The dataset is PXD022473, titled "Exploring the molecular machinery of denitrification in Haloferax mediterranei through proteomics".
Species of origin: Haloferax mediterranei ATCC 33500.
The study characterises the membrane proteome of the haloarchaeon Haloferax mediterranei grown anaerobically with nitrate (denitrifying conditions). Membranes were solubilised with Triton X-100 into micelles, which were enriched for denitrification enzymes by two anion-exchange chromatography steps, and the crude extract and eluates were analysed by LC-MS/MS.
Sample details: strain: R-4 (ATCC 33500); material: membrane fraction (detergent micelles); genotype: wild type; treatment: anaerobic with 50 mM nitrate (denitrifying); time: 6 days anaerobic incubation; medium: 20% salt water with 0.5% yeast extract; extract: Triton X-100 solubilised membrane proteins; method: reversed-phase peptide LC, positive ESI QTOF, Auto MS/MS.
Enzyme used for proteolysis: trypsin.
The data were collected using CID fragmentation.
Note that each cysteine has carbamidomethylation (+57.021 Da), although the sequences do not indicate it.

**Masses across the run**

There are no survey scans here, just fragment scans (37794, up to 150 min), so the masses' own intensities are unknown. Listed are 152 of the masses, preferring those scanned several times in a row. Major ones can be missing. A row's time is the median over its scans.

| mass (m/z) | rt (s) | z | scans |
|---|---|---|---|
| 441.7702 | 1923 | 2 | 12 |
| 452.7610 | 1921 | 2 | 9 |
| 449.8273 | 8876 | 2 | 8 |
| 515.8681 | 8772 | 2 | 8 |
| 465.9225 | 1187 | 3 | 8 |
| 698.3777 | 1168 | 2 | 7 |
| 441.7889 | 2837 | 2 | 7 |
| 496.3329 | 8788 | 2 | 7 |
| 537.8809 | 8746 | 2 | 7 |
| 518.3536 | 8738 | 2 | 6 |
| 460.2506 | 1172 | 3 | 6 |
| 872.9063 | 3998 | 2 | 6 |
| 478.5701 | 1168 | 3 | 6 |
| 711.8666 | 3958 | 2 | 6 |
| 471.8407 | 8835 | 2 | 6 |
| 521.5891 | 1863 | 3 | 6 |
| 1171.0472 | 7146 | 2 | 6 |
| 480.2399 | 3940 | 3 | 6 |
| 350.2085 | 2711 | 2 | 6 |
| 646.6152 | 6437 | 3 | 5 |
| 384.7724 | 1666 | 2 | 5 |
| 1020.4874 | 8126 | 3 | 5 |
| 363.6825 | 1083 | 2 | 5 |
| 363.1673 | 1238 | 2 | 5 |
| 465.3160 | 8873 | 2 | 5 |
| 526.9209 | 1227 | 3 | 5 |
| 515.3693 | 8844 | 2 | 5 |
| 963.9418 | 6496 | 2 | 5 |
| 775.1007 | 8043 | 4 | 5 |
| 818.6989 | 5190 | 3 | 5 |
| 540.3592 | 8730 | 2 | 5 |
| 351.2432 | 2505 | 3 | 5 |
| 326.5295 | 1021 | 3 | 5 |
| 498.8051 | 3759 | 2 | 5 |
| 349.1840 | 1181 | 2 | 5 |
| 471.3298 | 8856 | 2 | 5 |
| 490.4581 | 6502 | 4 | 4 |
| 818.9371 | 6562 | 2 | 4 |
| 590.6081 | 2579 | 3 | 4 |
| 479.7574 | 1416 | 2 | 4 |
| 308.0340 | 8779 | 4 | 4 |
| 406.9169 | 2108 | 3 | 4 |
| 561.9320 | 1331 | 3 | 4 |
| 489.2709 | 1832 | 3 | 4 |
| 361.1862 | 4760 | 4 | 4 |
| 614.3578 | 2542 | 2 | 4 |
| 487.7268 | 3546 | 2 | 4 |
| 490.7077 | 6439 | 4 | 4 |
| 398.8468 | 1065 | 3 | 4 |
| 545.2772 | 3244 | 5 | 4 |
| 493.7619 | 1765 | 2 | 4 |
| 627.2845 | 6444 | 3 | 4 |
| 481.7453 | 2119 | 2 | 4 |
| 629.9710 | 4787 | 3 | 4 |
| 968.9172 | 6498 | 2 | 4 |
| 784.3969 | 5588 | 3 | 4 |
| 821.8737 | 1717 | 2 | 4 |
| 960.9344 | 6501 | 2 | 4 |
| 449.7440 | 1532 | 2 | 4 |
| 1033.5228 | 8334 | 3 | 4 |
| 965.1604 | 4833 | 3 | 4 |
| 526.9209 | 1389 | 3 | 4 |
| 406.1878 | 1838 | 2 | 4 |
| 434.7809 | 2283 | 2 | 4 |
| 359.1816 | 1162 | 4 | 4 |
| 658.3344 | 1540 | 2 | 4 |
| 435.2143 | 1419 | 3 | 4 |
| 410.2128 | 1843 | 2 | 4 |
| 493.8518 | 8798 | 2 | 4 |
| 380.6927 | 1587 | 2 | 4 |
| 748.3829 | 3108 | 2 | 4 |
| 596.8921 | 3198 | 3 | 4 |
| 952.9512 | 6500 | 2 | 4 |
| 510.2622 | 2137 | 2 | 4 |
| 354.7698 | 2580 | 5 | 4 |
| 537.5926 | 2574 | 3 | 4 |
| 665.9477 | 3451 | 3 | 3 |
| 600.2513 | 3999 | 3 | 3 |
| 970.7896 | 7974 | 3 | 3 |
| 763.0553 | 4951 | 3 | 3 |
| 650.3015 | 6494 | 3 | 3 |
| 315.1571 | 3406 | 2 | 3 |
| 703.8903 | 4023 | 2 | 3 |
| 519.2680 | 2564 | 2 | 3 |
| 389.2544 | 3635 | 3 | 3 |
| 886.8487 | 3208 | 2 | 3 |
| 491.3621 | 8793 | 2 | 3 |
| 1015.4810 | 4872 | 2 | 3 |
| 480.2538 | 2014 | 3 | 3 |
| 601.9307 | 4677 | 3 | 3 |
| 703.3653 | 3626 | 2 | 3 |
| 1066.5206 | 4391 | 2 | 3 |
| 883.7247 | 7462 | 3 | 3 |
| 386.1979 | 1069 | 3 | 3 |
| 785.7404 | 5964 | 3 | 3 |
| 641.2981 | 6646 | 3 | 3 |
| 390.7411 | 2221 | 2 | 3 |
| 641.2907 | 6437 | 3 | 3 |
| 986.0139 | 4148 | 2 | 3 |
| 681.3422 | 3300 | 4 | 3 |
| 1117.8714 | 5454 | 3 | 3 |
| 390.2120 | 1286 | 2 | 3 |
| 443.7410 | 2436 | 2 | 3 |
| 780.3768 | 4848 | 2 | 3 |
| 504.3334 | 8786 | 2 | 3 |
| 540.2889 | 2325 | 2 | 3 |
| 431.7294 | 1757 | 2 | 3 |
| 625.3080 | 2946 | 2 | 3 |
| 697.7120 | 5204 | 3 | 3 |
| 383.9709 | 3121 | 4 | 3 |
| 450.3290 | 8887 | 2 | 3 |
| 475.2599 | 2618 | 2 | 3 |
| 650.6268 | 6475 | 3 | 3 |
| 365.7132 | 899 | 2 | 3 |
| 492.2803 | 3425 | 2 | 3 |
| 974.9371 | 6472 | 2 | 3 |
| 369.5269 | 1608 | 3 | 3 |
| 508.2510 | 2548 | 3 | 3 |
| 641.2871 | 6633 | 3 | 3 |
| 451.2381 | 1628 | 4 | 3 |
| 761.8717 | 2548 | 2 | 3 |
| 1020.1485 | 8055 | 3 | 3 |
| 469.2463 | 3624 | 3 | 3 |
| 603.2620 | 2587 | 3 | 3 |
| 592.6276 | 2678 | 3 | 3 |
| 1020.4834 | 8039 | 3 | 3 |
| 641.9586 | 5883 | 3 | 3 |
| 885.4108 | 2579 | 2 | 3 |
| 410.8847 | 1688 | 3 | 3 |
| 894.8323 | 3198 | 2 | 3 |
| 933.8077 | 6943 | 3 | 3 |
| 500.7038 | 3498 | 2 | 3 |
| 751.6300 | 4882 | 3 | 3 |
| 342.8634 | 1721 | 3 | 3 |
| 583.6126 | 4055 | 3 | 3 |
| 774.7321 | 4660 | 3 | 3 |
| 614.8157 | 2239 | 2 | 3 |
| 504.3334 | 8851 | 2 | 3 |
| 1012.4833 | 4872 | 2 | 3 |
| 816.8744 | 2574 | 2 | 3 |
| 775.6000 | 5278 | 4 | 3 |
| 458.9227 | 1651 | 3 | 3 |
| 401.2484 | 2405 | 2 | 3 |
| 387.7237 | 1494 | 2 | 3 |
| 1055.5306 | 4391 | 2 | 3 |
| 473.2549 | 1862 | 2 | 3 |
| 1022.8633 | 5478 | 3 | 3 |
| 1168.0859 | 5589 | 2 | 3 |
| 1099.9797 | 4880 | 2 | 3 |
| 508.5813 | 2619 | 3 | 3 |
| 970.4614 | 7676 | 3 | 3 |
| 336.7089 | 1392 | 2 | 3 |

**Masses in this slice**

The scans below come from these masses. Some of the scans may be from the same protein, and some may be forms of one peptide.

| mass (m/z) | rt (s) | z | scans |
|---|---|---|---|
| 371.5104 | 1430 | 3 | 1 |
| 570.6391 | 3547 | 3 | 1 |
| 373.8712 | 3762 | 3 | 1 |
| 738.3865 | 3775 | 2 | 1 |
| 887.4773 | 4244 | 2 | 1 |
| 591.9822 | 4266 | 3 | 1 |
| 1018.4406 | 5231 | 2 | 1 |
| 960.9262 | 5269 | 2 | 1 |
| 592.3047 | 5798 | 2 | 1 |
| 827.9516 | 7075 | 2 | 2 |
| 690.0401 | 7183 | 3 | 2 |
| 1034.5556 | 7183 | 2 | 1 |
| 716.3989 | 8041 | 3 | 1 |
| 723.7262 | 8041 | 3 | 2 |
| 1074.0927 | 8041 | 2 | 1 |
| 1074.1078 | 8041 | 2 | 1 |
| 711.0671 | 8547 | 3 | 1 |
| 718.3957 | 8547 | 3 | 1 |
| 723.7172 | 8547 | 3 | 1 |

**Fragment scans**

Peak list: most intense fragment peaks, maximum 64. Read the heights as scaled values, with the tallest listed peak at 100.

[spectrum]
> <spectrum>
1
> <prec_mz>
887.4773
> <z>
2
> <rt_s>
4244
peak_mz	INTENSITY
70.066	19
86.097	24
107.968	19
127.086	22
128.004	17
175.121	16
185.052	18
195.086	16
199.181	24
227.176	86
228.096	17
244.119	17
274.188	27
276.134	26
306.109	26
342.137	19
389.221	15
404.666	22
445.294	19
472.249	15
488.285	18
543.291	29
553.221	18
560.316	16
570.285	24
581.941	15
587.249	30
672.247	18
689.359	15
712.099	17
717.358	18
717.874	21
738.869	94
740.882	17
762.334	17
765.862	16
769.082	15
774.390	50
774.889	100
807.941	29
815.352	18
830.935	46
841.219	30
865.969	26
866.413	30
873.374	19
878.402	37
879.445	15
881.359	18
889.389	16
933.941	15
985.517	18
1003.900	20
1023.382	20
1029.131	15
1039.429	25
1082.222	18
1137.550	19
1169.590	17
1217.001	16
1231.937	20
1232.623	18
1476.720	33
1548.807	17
Putative peptide: IIAPLEEEYGVDK[Carbamyl]VR
How sure: 75%
What each peak is: y1 175.121, y2 274.188, y3 445.294, y4 560.316, y9 1137.550, y12 1476.720, y12^2 738.869, y13^2 774.390, y14^2 830.935, b2 227.176, y4-NH3 543.291, y13-NH3^2 765.862, a2 199.181, imm(P) 70.066, imm(L/I) 86.097

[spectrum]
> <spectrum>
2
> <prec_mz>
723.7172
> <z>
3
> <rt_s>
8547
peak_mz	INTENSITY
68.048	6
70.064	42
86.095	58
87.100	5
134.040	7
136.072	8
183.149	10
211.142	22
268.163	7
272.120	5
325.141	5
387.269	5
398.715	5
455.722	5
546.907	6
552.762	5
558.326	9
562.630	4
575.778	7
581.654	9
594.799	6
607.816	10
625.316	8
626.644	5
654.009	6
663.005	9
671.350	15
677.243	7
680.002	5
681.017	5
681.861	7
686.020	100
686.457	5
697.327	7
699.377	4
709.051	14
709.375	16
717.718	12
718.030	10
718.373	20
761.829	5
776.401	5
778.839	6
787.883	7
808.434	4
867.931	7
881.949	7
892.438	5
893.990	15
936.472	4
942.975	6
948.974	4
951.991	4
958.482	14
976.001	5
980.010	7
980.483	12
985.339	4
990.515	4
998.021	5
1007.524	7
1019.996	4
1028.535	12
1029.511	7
Putative peptide: not identified

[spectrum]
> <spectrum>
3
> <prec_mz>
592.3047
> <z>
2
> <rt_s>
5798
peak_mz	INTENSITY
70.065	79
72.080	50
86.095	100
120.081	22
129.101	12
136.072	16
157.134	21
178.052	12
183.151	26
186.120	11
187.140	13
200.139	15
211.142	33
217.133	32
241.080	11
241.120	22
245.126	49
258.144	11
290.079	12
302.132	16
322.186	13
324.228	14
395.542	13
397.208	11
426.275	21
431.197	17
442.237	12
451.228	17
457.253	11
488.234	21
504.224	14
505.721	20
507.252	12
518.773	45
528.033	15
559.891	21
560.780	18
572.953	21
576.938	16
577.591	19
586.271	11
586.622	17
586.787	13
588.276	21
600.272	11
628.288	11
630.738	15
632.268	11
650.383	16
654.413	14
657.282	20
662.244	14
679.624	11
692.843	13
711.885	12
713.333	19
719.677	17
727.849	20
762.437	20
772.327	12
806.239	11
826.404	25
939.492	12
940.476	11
Putative peptide: FPILFDEFR
How sure: 90%
What each peak is: y2 322.186, y3 451.228, y5 713.333, y6 826.404, y7 939.492, y8^2 518.773, b2 245.126, a2 217.133, PIL internal 324.228, imm(P) 70.065, imm(L/I) 86.095, imm(F) 120.081

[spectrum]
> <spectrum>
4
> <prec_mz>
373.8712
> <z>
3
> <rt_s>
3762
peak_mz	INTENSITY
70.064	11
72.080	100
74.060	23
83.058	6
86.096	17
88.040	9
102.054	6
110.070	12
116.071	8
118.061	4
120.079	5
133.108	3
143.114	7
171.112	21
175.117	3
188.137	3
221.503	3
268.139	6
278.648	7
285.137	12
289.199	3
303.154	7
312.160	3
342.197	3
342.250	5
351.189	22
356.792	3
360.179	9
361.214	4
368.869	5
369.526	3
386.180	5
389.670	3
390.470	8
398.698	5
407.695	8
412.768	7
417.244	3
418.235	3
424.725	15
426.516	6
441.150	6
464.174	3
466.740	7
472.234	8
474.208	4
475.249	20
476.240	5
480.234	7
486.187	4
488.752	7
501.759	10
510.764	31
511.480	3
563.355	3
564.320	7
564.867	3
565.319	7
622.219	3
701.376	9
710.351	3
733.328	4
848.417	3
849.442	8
Putative peptide: VATFHFELR
How sure: 99%
What each peak is: y1 175.117, y3 417.244, y4 564.320, y5 701.376, y5^2 351.189, y6^2 424.725, y7^2 475.249, y8^2 510.764, b2 171.112, b5^2 278.648, y7-NH3^2 466.740, y8-H2O^2 501.759, b7-H2O^2 407.695, TFH internal 386.180, imm(V) 72.080, imm(T) 74.060, imm(L/I) 86.096, imm(E) 102.054, imm(H) 110.070, imm(F) 120.079

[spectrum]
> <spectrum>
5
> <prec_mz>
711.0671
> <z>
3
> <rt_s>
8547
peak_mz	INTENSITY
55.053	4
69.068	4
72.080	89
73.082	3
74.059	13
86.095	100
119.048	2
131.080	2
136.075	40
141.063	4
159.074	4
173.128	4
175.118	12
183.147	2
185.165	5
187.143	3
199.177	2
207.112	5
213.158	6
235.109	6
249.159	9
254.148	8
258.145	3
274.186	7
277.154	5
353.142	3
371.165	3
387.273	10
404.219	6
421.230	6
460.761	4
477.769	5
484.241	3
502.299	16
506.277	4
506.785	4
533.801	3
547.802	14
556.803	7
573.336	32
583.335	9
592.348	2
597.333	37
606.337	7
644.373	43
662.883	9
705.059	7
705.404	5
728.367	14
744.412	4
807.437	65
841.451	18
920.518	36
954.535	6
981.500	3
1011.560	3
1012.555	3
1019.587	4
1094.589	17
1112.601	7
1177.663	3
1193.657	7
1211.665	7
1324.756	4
Putative peptide: LPGDTLMILGTVIYAADLVR
How sure: 95%
What each peak is: y1 175.118, y2 274.186, y3 387.273, y4 502.299, y5 573.336, y6 644.373, y7 807.437, y7^2 404.219, y8 920.518, y8^2 460.761, y9 1019.587, y11 1177.663, b5 484.241, b6 597.333, b7 728.367, b8 841.451, b9 954.535, b10 1011.560, b11 1112.601, b12 1211.665, b13 1324.756, b11-H2O 1094.589, b12-H2O 1193.657, a2 183.147, precursor-H2O^3 705.059, VI-CO internal 185.165, YA-CO internal 207.112, VI internal 213.158, YA internal 235.109, IY-CO internal 249.159, GTV internal 258.145, IY internal 277.154, imm(V) 72.080, imm(T) 74.059, imm(L/I) 86.095, imm(Y) 136.075, imm(V) isotope 73.082, b10 isotope 1012.555

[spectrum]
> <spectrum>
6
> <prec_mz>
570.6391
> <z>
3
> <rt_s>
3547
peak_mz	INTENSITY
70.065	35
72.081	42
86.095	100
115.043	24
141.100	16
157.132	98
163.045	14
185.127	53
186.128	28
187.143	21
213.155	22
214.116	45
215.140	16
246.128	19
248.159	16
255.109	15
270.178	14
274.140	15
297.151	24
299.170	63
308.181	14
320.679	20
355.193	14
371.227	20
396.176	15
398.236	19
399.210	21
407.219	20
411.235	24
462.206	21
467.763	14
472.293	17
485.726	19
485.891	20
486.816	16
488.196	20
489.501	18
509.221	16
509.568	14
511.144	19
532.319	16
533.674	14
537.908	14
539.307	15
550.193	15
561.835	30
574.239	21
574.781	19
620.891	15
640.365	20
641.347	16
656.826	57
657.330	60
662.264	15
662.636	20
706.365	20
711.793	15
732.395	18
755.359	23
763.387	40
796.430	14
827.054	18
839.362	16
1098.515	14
Putative peptide: ALNVTLEDDVTGAHVR
How sure: 45%
What each peak is: y5 539.307, y6 640.365, y6^2 320.679, y10 1098.515, y12^2 656.826, y13^2 706.365, y14^2 763.387, b2 185.127, b3 299.170, b4 398.236, a2 157.132, imm(V) 72.081, imm(L/I) 86.095, y12^2 isotope 657.330

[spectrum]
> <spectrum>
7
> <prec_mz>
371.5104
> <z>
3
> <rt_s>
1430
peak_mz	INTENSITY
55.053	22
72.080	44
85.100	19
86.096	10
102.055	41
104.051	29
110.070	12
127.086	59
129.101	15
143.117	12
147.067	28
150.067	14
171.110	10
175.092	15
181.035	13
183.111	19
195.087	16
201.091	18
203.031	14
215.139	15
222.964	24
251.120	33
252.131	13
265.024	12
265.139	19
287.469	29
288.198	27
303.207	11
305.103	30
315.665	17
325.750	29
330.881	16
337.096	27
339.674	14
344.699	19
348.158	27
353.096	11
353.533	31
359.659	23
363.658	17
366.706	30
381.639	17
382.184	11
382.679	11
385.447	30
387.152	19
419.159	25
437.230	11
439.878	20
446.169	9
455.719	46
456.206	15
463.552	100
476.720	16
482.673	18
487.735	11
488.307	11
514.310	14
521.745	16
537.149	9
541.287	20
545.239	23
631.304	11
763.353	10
Putative peptide: AMFDTEDKR
How sure: 80%
What each peak is: y6 763.353, y6^2 382.184, y7^2 455.719, y4-H2O^2 265.139, y5-NH3 631.304, y5-H2O^2 315.665, a2 175.092, imm(E) 102.055, imm(M) 104.051

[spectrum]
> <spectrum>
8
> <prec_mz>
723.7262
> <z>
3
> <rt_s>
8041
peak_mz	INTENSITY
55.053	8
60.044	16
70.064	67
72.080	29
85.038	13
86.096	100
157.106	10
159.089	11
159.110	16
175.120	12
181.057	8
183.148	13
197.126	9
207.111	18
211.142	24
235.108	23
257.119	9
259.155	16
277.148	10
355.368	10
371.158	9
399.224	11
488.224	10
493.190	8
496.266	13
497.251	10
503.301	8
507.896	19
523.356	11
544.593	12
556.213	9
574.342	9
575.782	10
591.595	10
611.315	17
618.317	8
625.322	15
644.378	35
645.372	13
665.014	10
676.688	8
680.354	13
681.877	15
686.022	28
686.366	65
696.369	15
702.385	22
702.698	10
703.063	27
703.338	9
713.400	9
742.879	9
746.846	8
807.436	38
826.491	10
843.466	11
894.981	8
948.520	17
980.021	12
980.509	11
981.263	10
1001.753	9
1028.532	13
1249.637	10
Putative peptide: not identified

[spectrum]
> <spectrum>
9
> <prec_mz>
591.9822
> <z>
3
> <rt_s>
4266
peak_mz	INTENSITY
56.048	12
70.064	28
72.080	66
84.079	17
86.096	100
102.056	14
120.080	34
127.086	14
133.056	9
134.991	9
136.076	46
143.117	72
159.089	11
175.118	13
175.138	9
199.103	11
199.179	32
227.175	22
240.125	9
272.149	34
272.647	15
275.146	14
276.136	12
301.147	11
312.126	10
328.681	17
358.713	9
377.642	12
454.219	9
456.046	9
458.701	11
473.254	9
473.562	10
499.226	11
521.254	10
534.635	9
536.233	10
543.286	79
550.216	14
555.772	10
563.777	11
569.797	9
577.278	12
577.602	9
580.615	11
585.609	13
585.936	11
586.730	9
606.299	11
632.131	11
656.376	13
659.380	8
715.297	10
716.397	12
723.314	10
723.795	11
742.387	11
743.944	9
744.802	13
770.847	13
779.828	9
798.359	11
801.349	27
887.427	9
Putative peptide: IIAPLEEEYGVDK[Carbamyl]VR
How sure: 35%
What each peak is: y1 175.118, y5 659.380, y6 716.397, b2 227.175, y4-NH3 543.286, y4-NH3^2 272.149, a2 199.179, imm(P) 70.064, imm(V) 72.080, imm(L/I) 86.096, imm(E) 102.056, imm(Y) 136.076

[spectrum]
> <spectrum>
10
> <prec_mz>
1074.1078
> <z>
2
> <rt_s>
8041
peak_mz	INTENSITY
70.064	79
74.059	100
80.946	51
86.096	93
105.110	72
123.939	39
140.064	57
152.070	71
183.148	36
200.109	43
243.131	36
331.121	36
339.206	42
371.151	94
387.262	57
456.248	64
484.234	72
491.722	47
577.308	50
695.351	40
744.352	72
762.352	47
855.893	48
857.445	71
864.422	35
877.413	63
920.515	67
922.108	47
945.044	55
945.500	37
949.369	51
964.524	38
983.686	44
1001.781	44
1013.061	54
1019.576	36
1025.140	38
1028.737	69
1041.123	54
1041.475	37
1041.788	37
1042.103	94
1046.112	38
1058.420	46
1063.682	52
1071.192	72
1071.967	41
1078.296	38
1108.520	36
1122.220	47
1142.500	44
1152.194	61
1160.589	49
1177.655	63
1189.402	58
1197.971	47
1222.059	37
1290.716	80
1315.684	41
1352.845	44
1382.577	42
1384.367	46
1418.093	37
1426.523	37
Relative to scan 5, the neutral mass is about 16.02 Da heavier. Shared peaks include scan 5's b5, y3, y8, y9 and y11.
Putative peptide: LPGDTLM[Oxidation]ILGTVIYAADLVR
How sure: 90%
What each peak is: y3 387.262, y8 920.515, y9 1019.576, y11 1177.655, y12 1290.716, b5 484.234, b7 744.352, b8 857.445, a2 183.148, imm(P) 70.064, imm(T) 74.059, imm(L/I) 86.096

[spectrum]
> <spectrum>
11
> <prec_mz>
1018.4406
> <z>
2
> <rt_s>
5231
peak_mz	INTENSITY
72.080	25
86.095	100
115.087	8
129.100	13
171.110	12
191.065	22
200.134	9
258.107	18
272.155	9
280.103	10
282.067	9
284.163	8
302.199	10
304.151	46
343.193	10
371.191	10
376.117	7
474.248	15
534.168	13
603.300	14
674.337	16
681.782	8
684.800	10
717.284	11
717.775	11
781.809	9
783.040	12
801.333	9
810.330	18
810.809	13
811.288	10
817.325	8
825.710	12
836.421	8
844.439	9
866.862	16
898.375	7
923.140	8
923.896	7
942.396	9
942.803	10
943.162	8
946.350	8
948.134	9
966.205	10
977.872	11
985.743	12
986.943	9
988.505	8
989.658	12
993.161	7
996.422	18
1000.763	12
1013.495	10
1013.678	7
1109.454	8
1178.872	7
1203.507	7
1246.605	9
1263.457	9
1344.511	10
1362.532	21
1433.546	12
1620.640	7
Putative peptide: ESSDDPSVEDMAVAEGILGD
How sure: 99%
What each peak is: y2 191.065, y3 304.151, y5 474.248, y6 603.300, y7 674.337, y9 844.439, b5 534.168, b8 817.325, b9 946.350, b12 1263.457, b13 1362.532, b14 1433.546, b13-H2O 1344.511, AEG internal 258.107, AVAE internal 371.191, EDM internal 376.117, imm(V) 72.080, imm(L/I) 86.095

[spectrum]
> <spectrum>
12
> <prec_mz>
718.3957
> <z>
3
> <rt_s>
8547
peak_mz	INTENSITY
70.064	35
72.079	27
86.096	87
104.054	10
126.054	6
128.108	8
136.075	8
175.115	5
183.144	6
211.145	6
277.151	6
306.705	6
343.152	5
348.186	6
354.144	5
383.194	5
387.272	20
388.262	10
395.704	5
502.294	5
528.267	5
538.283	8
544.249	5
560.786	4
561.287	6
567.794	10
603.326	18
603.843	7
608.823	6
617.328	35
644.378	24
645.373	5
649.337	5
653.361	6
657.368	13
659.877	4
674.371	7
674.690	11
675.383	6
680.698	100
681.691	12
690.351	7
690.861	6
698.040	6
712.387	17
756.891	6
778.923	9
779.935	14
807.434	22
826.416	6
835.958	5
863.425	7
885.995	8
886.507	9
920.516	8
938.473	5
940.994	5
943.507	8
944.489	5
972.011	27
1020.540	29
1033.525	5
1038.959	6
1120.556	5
Putative peptide: no confident match

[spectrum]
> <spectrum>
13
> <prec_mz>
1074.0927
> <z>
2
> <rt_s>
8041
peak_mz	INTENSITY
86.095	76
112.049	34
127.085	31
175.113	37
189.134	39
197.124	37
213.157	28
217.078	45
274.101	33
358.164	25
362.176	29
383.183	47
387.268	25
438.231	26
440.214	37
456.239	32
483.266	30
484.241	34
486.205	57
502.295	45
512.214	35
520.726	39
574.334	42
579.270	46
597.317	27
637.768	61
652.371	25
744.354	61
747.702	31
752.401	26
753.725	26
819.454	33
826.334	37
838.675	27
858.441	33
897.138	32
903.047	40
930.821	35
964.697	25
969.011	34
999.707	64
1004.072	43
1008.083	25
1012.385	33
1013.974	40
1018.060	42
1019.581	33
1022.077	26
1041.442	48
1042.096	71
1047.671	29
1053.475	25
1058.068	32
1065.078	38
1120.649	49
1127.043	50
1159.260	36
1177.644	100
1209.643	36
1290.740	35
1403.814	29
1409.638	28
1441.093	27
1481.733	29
The same precursor as scan 10 and at about the same time. Shared peaks include that scan's b5, b7, y3, y9, y11 and y12.
Putative peptide: LPGDTLM[Oxidation]ILGTVIYAADLVR
How sure: 99%
What each peak is: y3 387.268, y4 502.295, y9 1019.581, y10 1120.649, y11 1177.644, y12 1290.740, y13 1403.814, y18^2 969.011, b4 383.183, b5 484.241, b6 597.317, b7 744.354, b12-H2O 1209.643, a5 456.239, precursor-H2O^2 1065.078, GDT internal 274.101, imm(L/I) 86.095

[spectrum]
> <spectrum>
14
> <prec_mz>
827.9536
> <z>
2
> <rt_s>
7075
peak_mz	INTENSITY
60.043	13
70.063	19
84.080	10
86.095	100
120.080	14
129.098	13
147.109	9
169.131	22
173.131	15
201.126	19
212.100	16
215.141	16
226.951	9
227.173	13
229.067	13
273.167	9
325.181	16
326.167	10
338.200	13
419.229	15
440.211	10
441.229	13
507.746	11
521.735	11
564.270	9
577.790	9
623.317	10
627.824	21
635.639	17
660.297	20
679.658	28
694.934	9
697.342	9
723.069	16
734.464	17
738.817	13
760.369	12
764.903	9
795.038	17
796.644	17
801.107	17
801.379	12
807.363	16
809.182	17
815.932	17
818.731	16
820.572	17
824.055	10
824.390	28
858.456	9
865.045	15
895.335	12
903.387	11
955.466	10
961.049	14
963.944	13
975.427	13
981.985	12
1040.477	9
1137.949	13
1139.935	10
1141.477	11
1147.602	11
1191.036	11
Putative peptide: SLAFYNQPIIQTLF
How sure: 35%
What each peak is: b2 201.126, b4 419.229, b7 824.390, b10 1147.602, b7-NH3 807.363, a2 173.131, imm(P) 70.063, imm(L/I) 86.095, imm(F) 120.080

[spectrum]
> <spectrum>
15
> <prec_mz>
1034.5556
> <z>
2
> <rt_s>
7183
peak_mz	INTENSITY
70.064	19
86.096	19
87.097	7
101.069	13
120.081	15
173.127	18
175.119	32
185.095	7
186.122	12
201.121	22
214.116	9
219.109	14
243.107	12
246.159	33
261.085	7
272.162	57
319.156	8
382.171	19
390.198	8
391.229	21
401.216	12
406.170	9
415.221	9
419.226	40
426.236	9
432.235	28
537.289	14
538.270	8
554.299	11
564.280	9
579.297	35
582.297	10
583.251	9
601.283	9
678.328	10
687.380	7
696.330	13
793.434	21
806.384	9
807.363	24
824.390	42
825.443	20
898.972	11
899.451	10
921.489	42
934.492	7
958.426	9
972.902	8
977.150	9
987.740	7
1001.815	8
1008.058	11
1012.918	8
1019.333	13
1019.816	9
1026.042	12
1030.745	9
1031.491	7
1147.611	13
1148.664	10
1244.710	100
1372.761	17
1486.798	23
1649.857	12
Putative peptide: SLAFYNQPIIQTLFWAR
How sure: 99%
What each peak is: y1 175.119, y2 246.159, y3 432.235, y4 579.297, y6 793.434, y7 921.489, y10 1244.710, y11 1372.761, y12 1486.798, y13 1649.857, y13^2 825.443, y14^2 898.972, y15^2 934.492, b2 201.121, b3 272.162, b4 419.226, b5 582.297, b6 696.330, b7 824.390, b10 1147.611, b4-H2O 401.216, b5-H2O 564.280, b6-H2O 678.328, b7-H2O 806.384, b7-NH3 807.363, a2 173.127, a5 554.299, precursor-NH3^2 1026.042, NQ internal 243.107, YNQ internal 406.170, imm(P) 70.064, imm(L/I) 86.096, imm(F) 120.081

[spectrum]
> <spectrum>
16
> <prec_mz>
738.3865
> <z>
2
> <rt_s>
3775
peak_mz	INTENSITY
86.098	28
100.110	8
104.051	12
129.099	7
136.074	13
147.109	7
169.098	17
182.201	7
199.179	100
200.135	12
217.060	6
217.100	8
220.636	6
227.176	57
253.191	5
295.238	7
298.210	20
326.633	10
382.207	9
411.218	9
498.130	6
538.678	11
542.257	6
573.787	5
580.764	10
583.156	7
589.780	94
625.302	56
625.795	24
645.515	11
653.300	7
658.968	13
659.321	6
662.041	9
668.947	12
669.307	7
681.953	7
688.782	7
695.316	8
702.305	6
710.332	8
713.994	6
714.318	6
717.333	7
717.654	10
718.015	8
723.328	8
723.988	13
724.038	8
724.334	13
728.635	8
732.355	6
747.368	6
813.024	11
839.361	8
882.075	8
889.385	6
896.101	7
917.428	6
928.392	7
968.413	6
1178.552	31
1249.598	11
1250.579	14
Putative peptide: IIAPLEEEYGVDK
How sure: 90%
What each peak is: y6 710.332, y7 839.361, y8 968.413, y10 1178.552, y10^2 589.780, y11 1249.598, y11^2 625.302, b2 227.176, b3 298.210, a2 199.179, AP internal 169.098, imm(L/I) 86.098, imm(Y) 136.074

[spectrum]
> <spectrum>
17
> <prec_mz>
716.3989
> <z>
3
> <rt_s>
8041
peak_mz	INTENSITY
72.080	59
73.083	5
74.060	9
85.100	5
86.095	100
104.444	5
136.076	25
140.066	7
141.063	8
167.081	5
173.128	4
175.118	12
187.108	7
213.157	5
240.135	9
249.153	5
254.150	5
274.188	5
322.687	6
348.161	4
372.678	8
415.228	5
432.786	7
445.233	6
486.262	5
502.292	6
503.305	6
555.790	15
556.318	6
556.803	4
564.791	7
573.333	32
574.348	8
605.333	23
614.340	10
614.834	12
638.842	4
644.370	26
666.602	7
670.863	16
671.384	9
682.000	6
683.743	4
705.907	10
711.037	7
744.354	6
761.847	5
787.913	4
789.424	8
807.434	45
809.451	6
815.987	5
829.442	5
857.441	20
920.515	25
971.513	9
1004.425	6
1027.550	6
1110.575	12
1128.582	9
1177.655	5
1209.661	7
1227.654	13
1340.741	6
Same neutral mass as scan 13, at another charge and at about the same time. The peaks in common include that scan's b7, y4 and y11.
Putative peptide: LPGDTLM[Oxidation]ILGTVIYAADLVR
How sure: 98%
What each peak is: y1 175.118, y2 274.188, y4 502.292, y5 573.333, y6 644.370, y6^2 322.687, y7 807.434, y8 920.515, y11 1177.655, b7 744.354, b8 857.441, b10 1027.550, b11 1128.582, b12 1227.654, b13 1340.741, y7-H2O 789.424, b11-H2O 1110.575, b12-H2O 1209.661, a8 829.442, VI internal 213.157, imm(V) 72.080, imm(T) 74.060, imm(L/I) 86.095, imm(Y) 136.076, imm(V) isotope 73.083

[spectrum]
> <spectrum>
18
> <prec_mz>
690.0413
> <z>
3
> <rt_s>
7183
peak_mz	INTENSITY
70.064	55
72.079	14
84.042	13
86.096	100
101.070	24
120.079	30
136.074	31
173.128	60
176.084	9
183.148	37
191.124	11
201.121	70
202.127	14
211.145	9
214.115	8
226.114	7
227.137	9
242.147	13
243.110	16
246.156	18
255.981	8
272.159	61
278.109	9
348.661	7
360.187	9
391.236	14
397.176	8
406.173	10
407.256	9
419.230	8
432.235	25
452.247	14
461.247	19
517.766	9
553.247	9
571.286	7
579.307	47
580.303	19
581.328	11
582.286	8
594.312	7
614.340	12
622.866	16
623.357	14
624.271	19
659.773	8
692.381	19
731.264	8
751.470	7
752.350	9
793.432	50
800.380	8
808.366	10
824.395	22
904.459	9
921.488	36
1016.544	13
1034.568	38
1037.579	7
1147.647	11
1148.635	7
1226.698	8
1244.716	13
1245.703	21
Same neutral mass as scan 15, at another charge and at about the same time. Shared peaks include scan 15's b5, b7, y2, y3, y4, y6, y7 and y10.
Putative peptide: SLAFYNQPIIQTLFWAR
How sure: 99%
What each peak is: y2 246.156, y3 432.235, y4 579.307, y5 692.381, y6 793.432, y7 921.488, y7^2 461.247, y8 1034.568, y9 1147.647, y10 1244.716, y10^2 622.866, b2 201.121, b3 272.159, b4 419.230, b5 582.286, b7 824.395, y7-NH3 904.459, y7-H2O^2 452.247, y10-H2O 1226.698, y10-NH3^2 614.340, a2 173.128, PI-CO internal 183.148, PI internal 211.145, IQ internal 242.147, NQ internal 243.110, YNQ internal 406.173, imm(P) 70.064, imm(L/I) 86.096, imm(Q) 101.070, imm(F) 120.079, imm(Y) 136.074, b2 isotope 202.127

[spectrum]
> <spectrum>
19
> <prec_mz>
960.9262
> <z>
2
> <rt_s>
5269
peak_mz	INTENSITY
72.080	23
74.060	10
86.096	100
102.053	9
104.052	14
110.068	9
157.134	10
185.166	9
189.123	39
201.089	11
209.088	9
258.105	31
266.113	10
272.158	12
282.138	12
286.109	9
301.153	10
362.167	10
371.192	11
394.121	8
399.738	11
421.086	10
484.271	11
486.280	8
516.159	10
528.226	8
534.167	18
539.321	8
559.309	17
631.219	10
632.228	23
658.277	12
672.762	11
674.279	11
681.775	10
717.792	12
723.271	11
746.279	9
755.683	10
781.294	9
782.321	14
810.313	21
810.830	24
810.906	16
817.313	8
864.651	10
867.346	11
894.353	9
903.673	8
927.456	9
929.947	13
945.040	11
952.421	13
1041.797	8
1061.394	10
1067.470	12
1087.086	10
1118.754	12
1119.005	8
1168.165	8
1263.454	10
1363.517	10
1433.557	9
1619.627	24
Relative to scan 11, the neutral mass is about 115.03 Da lighter. Recurring here: scan 11's b5, b8, b12 and b14. Moved by the same mass: that scan's y3 to 189.123 (y2 here), y7 to 559.309 (y6 here).
Putative peptide: ESSDDPSVEDMAVAEGILG
How sure: 99%
What each peak is: y2 189.123, y6 559.309, b5 534.167, b6 631.219, b8 817.313, b10 1061.394, b12 1263.454, b14 1433.557, b16 1619.627, b5-H2O 516.159, precursor-NH3^2 952.421, AEG internal 258.105, AVAE internal 371.192, PSVED internal 528.226, imm(V) 72.080, imm(L/I) 86.096, imm(M) 104.052

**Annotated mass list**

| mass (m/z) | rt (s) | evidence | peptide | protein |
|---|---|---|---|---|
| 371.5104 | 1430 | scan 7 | AMFDTEDKR (uncertain) | gap, if the peptide is right |
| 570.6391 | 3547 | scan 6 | ALNVTLEDDVTGAHVR (only a guess) | gap, if the peptide is right |
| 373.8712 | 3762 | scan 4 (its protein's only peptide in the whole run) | VATFHFELR | DUF1684 domain-containing protein (I3R7C9) (rests on one peptide) |
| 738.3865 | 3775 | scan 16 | IIAPLEEEYGVDK | gap |
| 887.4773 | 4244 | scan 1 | IIAPLEEEYGVDK[Carbamyl]VR (uncertain) | gap, if the peptide is right |
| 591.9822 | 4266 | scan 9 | IIAPLEEEYGVDK[Carbamyl]VR (only a guess) | gap, if the peptide is right |
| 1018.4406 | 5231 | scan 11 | ESSDDPSVEDMAVAEGILGD | norB |
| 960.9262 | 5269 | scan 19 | ESSDDPSVEDMAVAEGILG | norB |
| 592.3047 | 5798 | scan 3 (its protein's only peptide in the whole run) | FPILFDEFR | hyuB (rests on one peptide) |
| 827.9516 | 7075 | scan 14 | SLAFYNQPIIQTLF (only a guess) | norB, if the peptide is right |
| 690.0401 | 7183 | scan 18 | SLAFYNQPIIQTLFWAR | norB |
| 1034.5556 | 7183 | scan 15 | SLAFYNQPIIQTLFWAR | norB |
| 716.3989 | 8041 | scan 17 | LPGDTLM[Oxidation]ILGTVIYAADLVR | norB |
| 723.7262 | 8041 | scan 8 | unassigned | - |
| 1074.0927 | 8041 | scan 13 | LPGDTLM[Oxidation]ILGTVIYAADLVR | norB |
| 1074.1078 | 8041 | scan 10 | LPGDTLM[Oxidation]ILGTVIYAADLVR | norB |
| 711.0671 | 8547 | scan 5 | LPGDTLMILGTVIYAADLVR | norB |
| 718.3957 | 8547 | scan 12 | unassigned | - |
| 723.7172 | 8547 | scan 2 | unassigned | - |

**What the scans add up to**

- Scans 5, 10, 11, 13, 15, 17, 18 and 19: 4 peptides of Cytochrome B (norB, I3R6L7). These scans cover residues 698-734 and 741-760 of its 761 residues. Scan 14 may belong here too.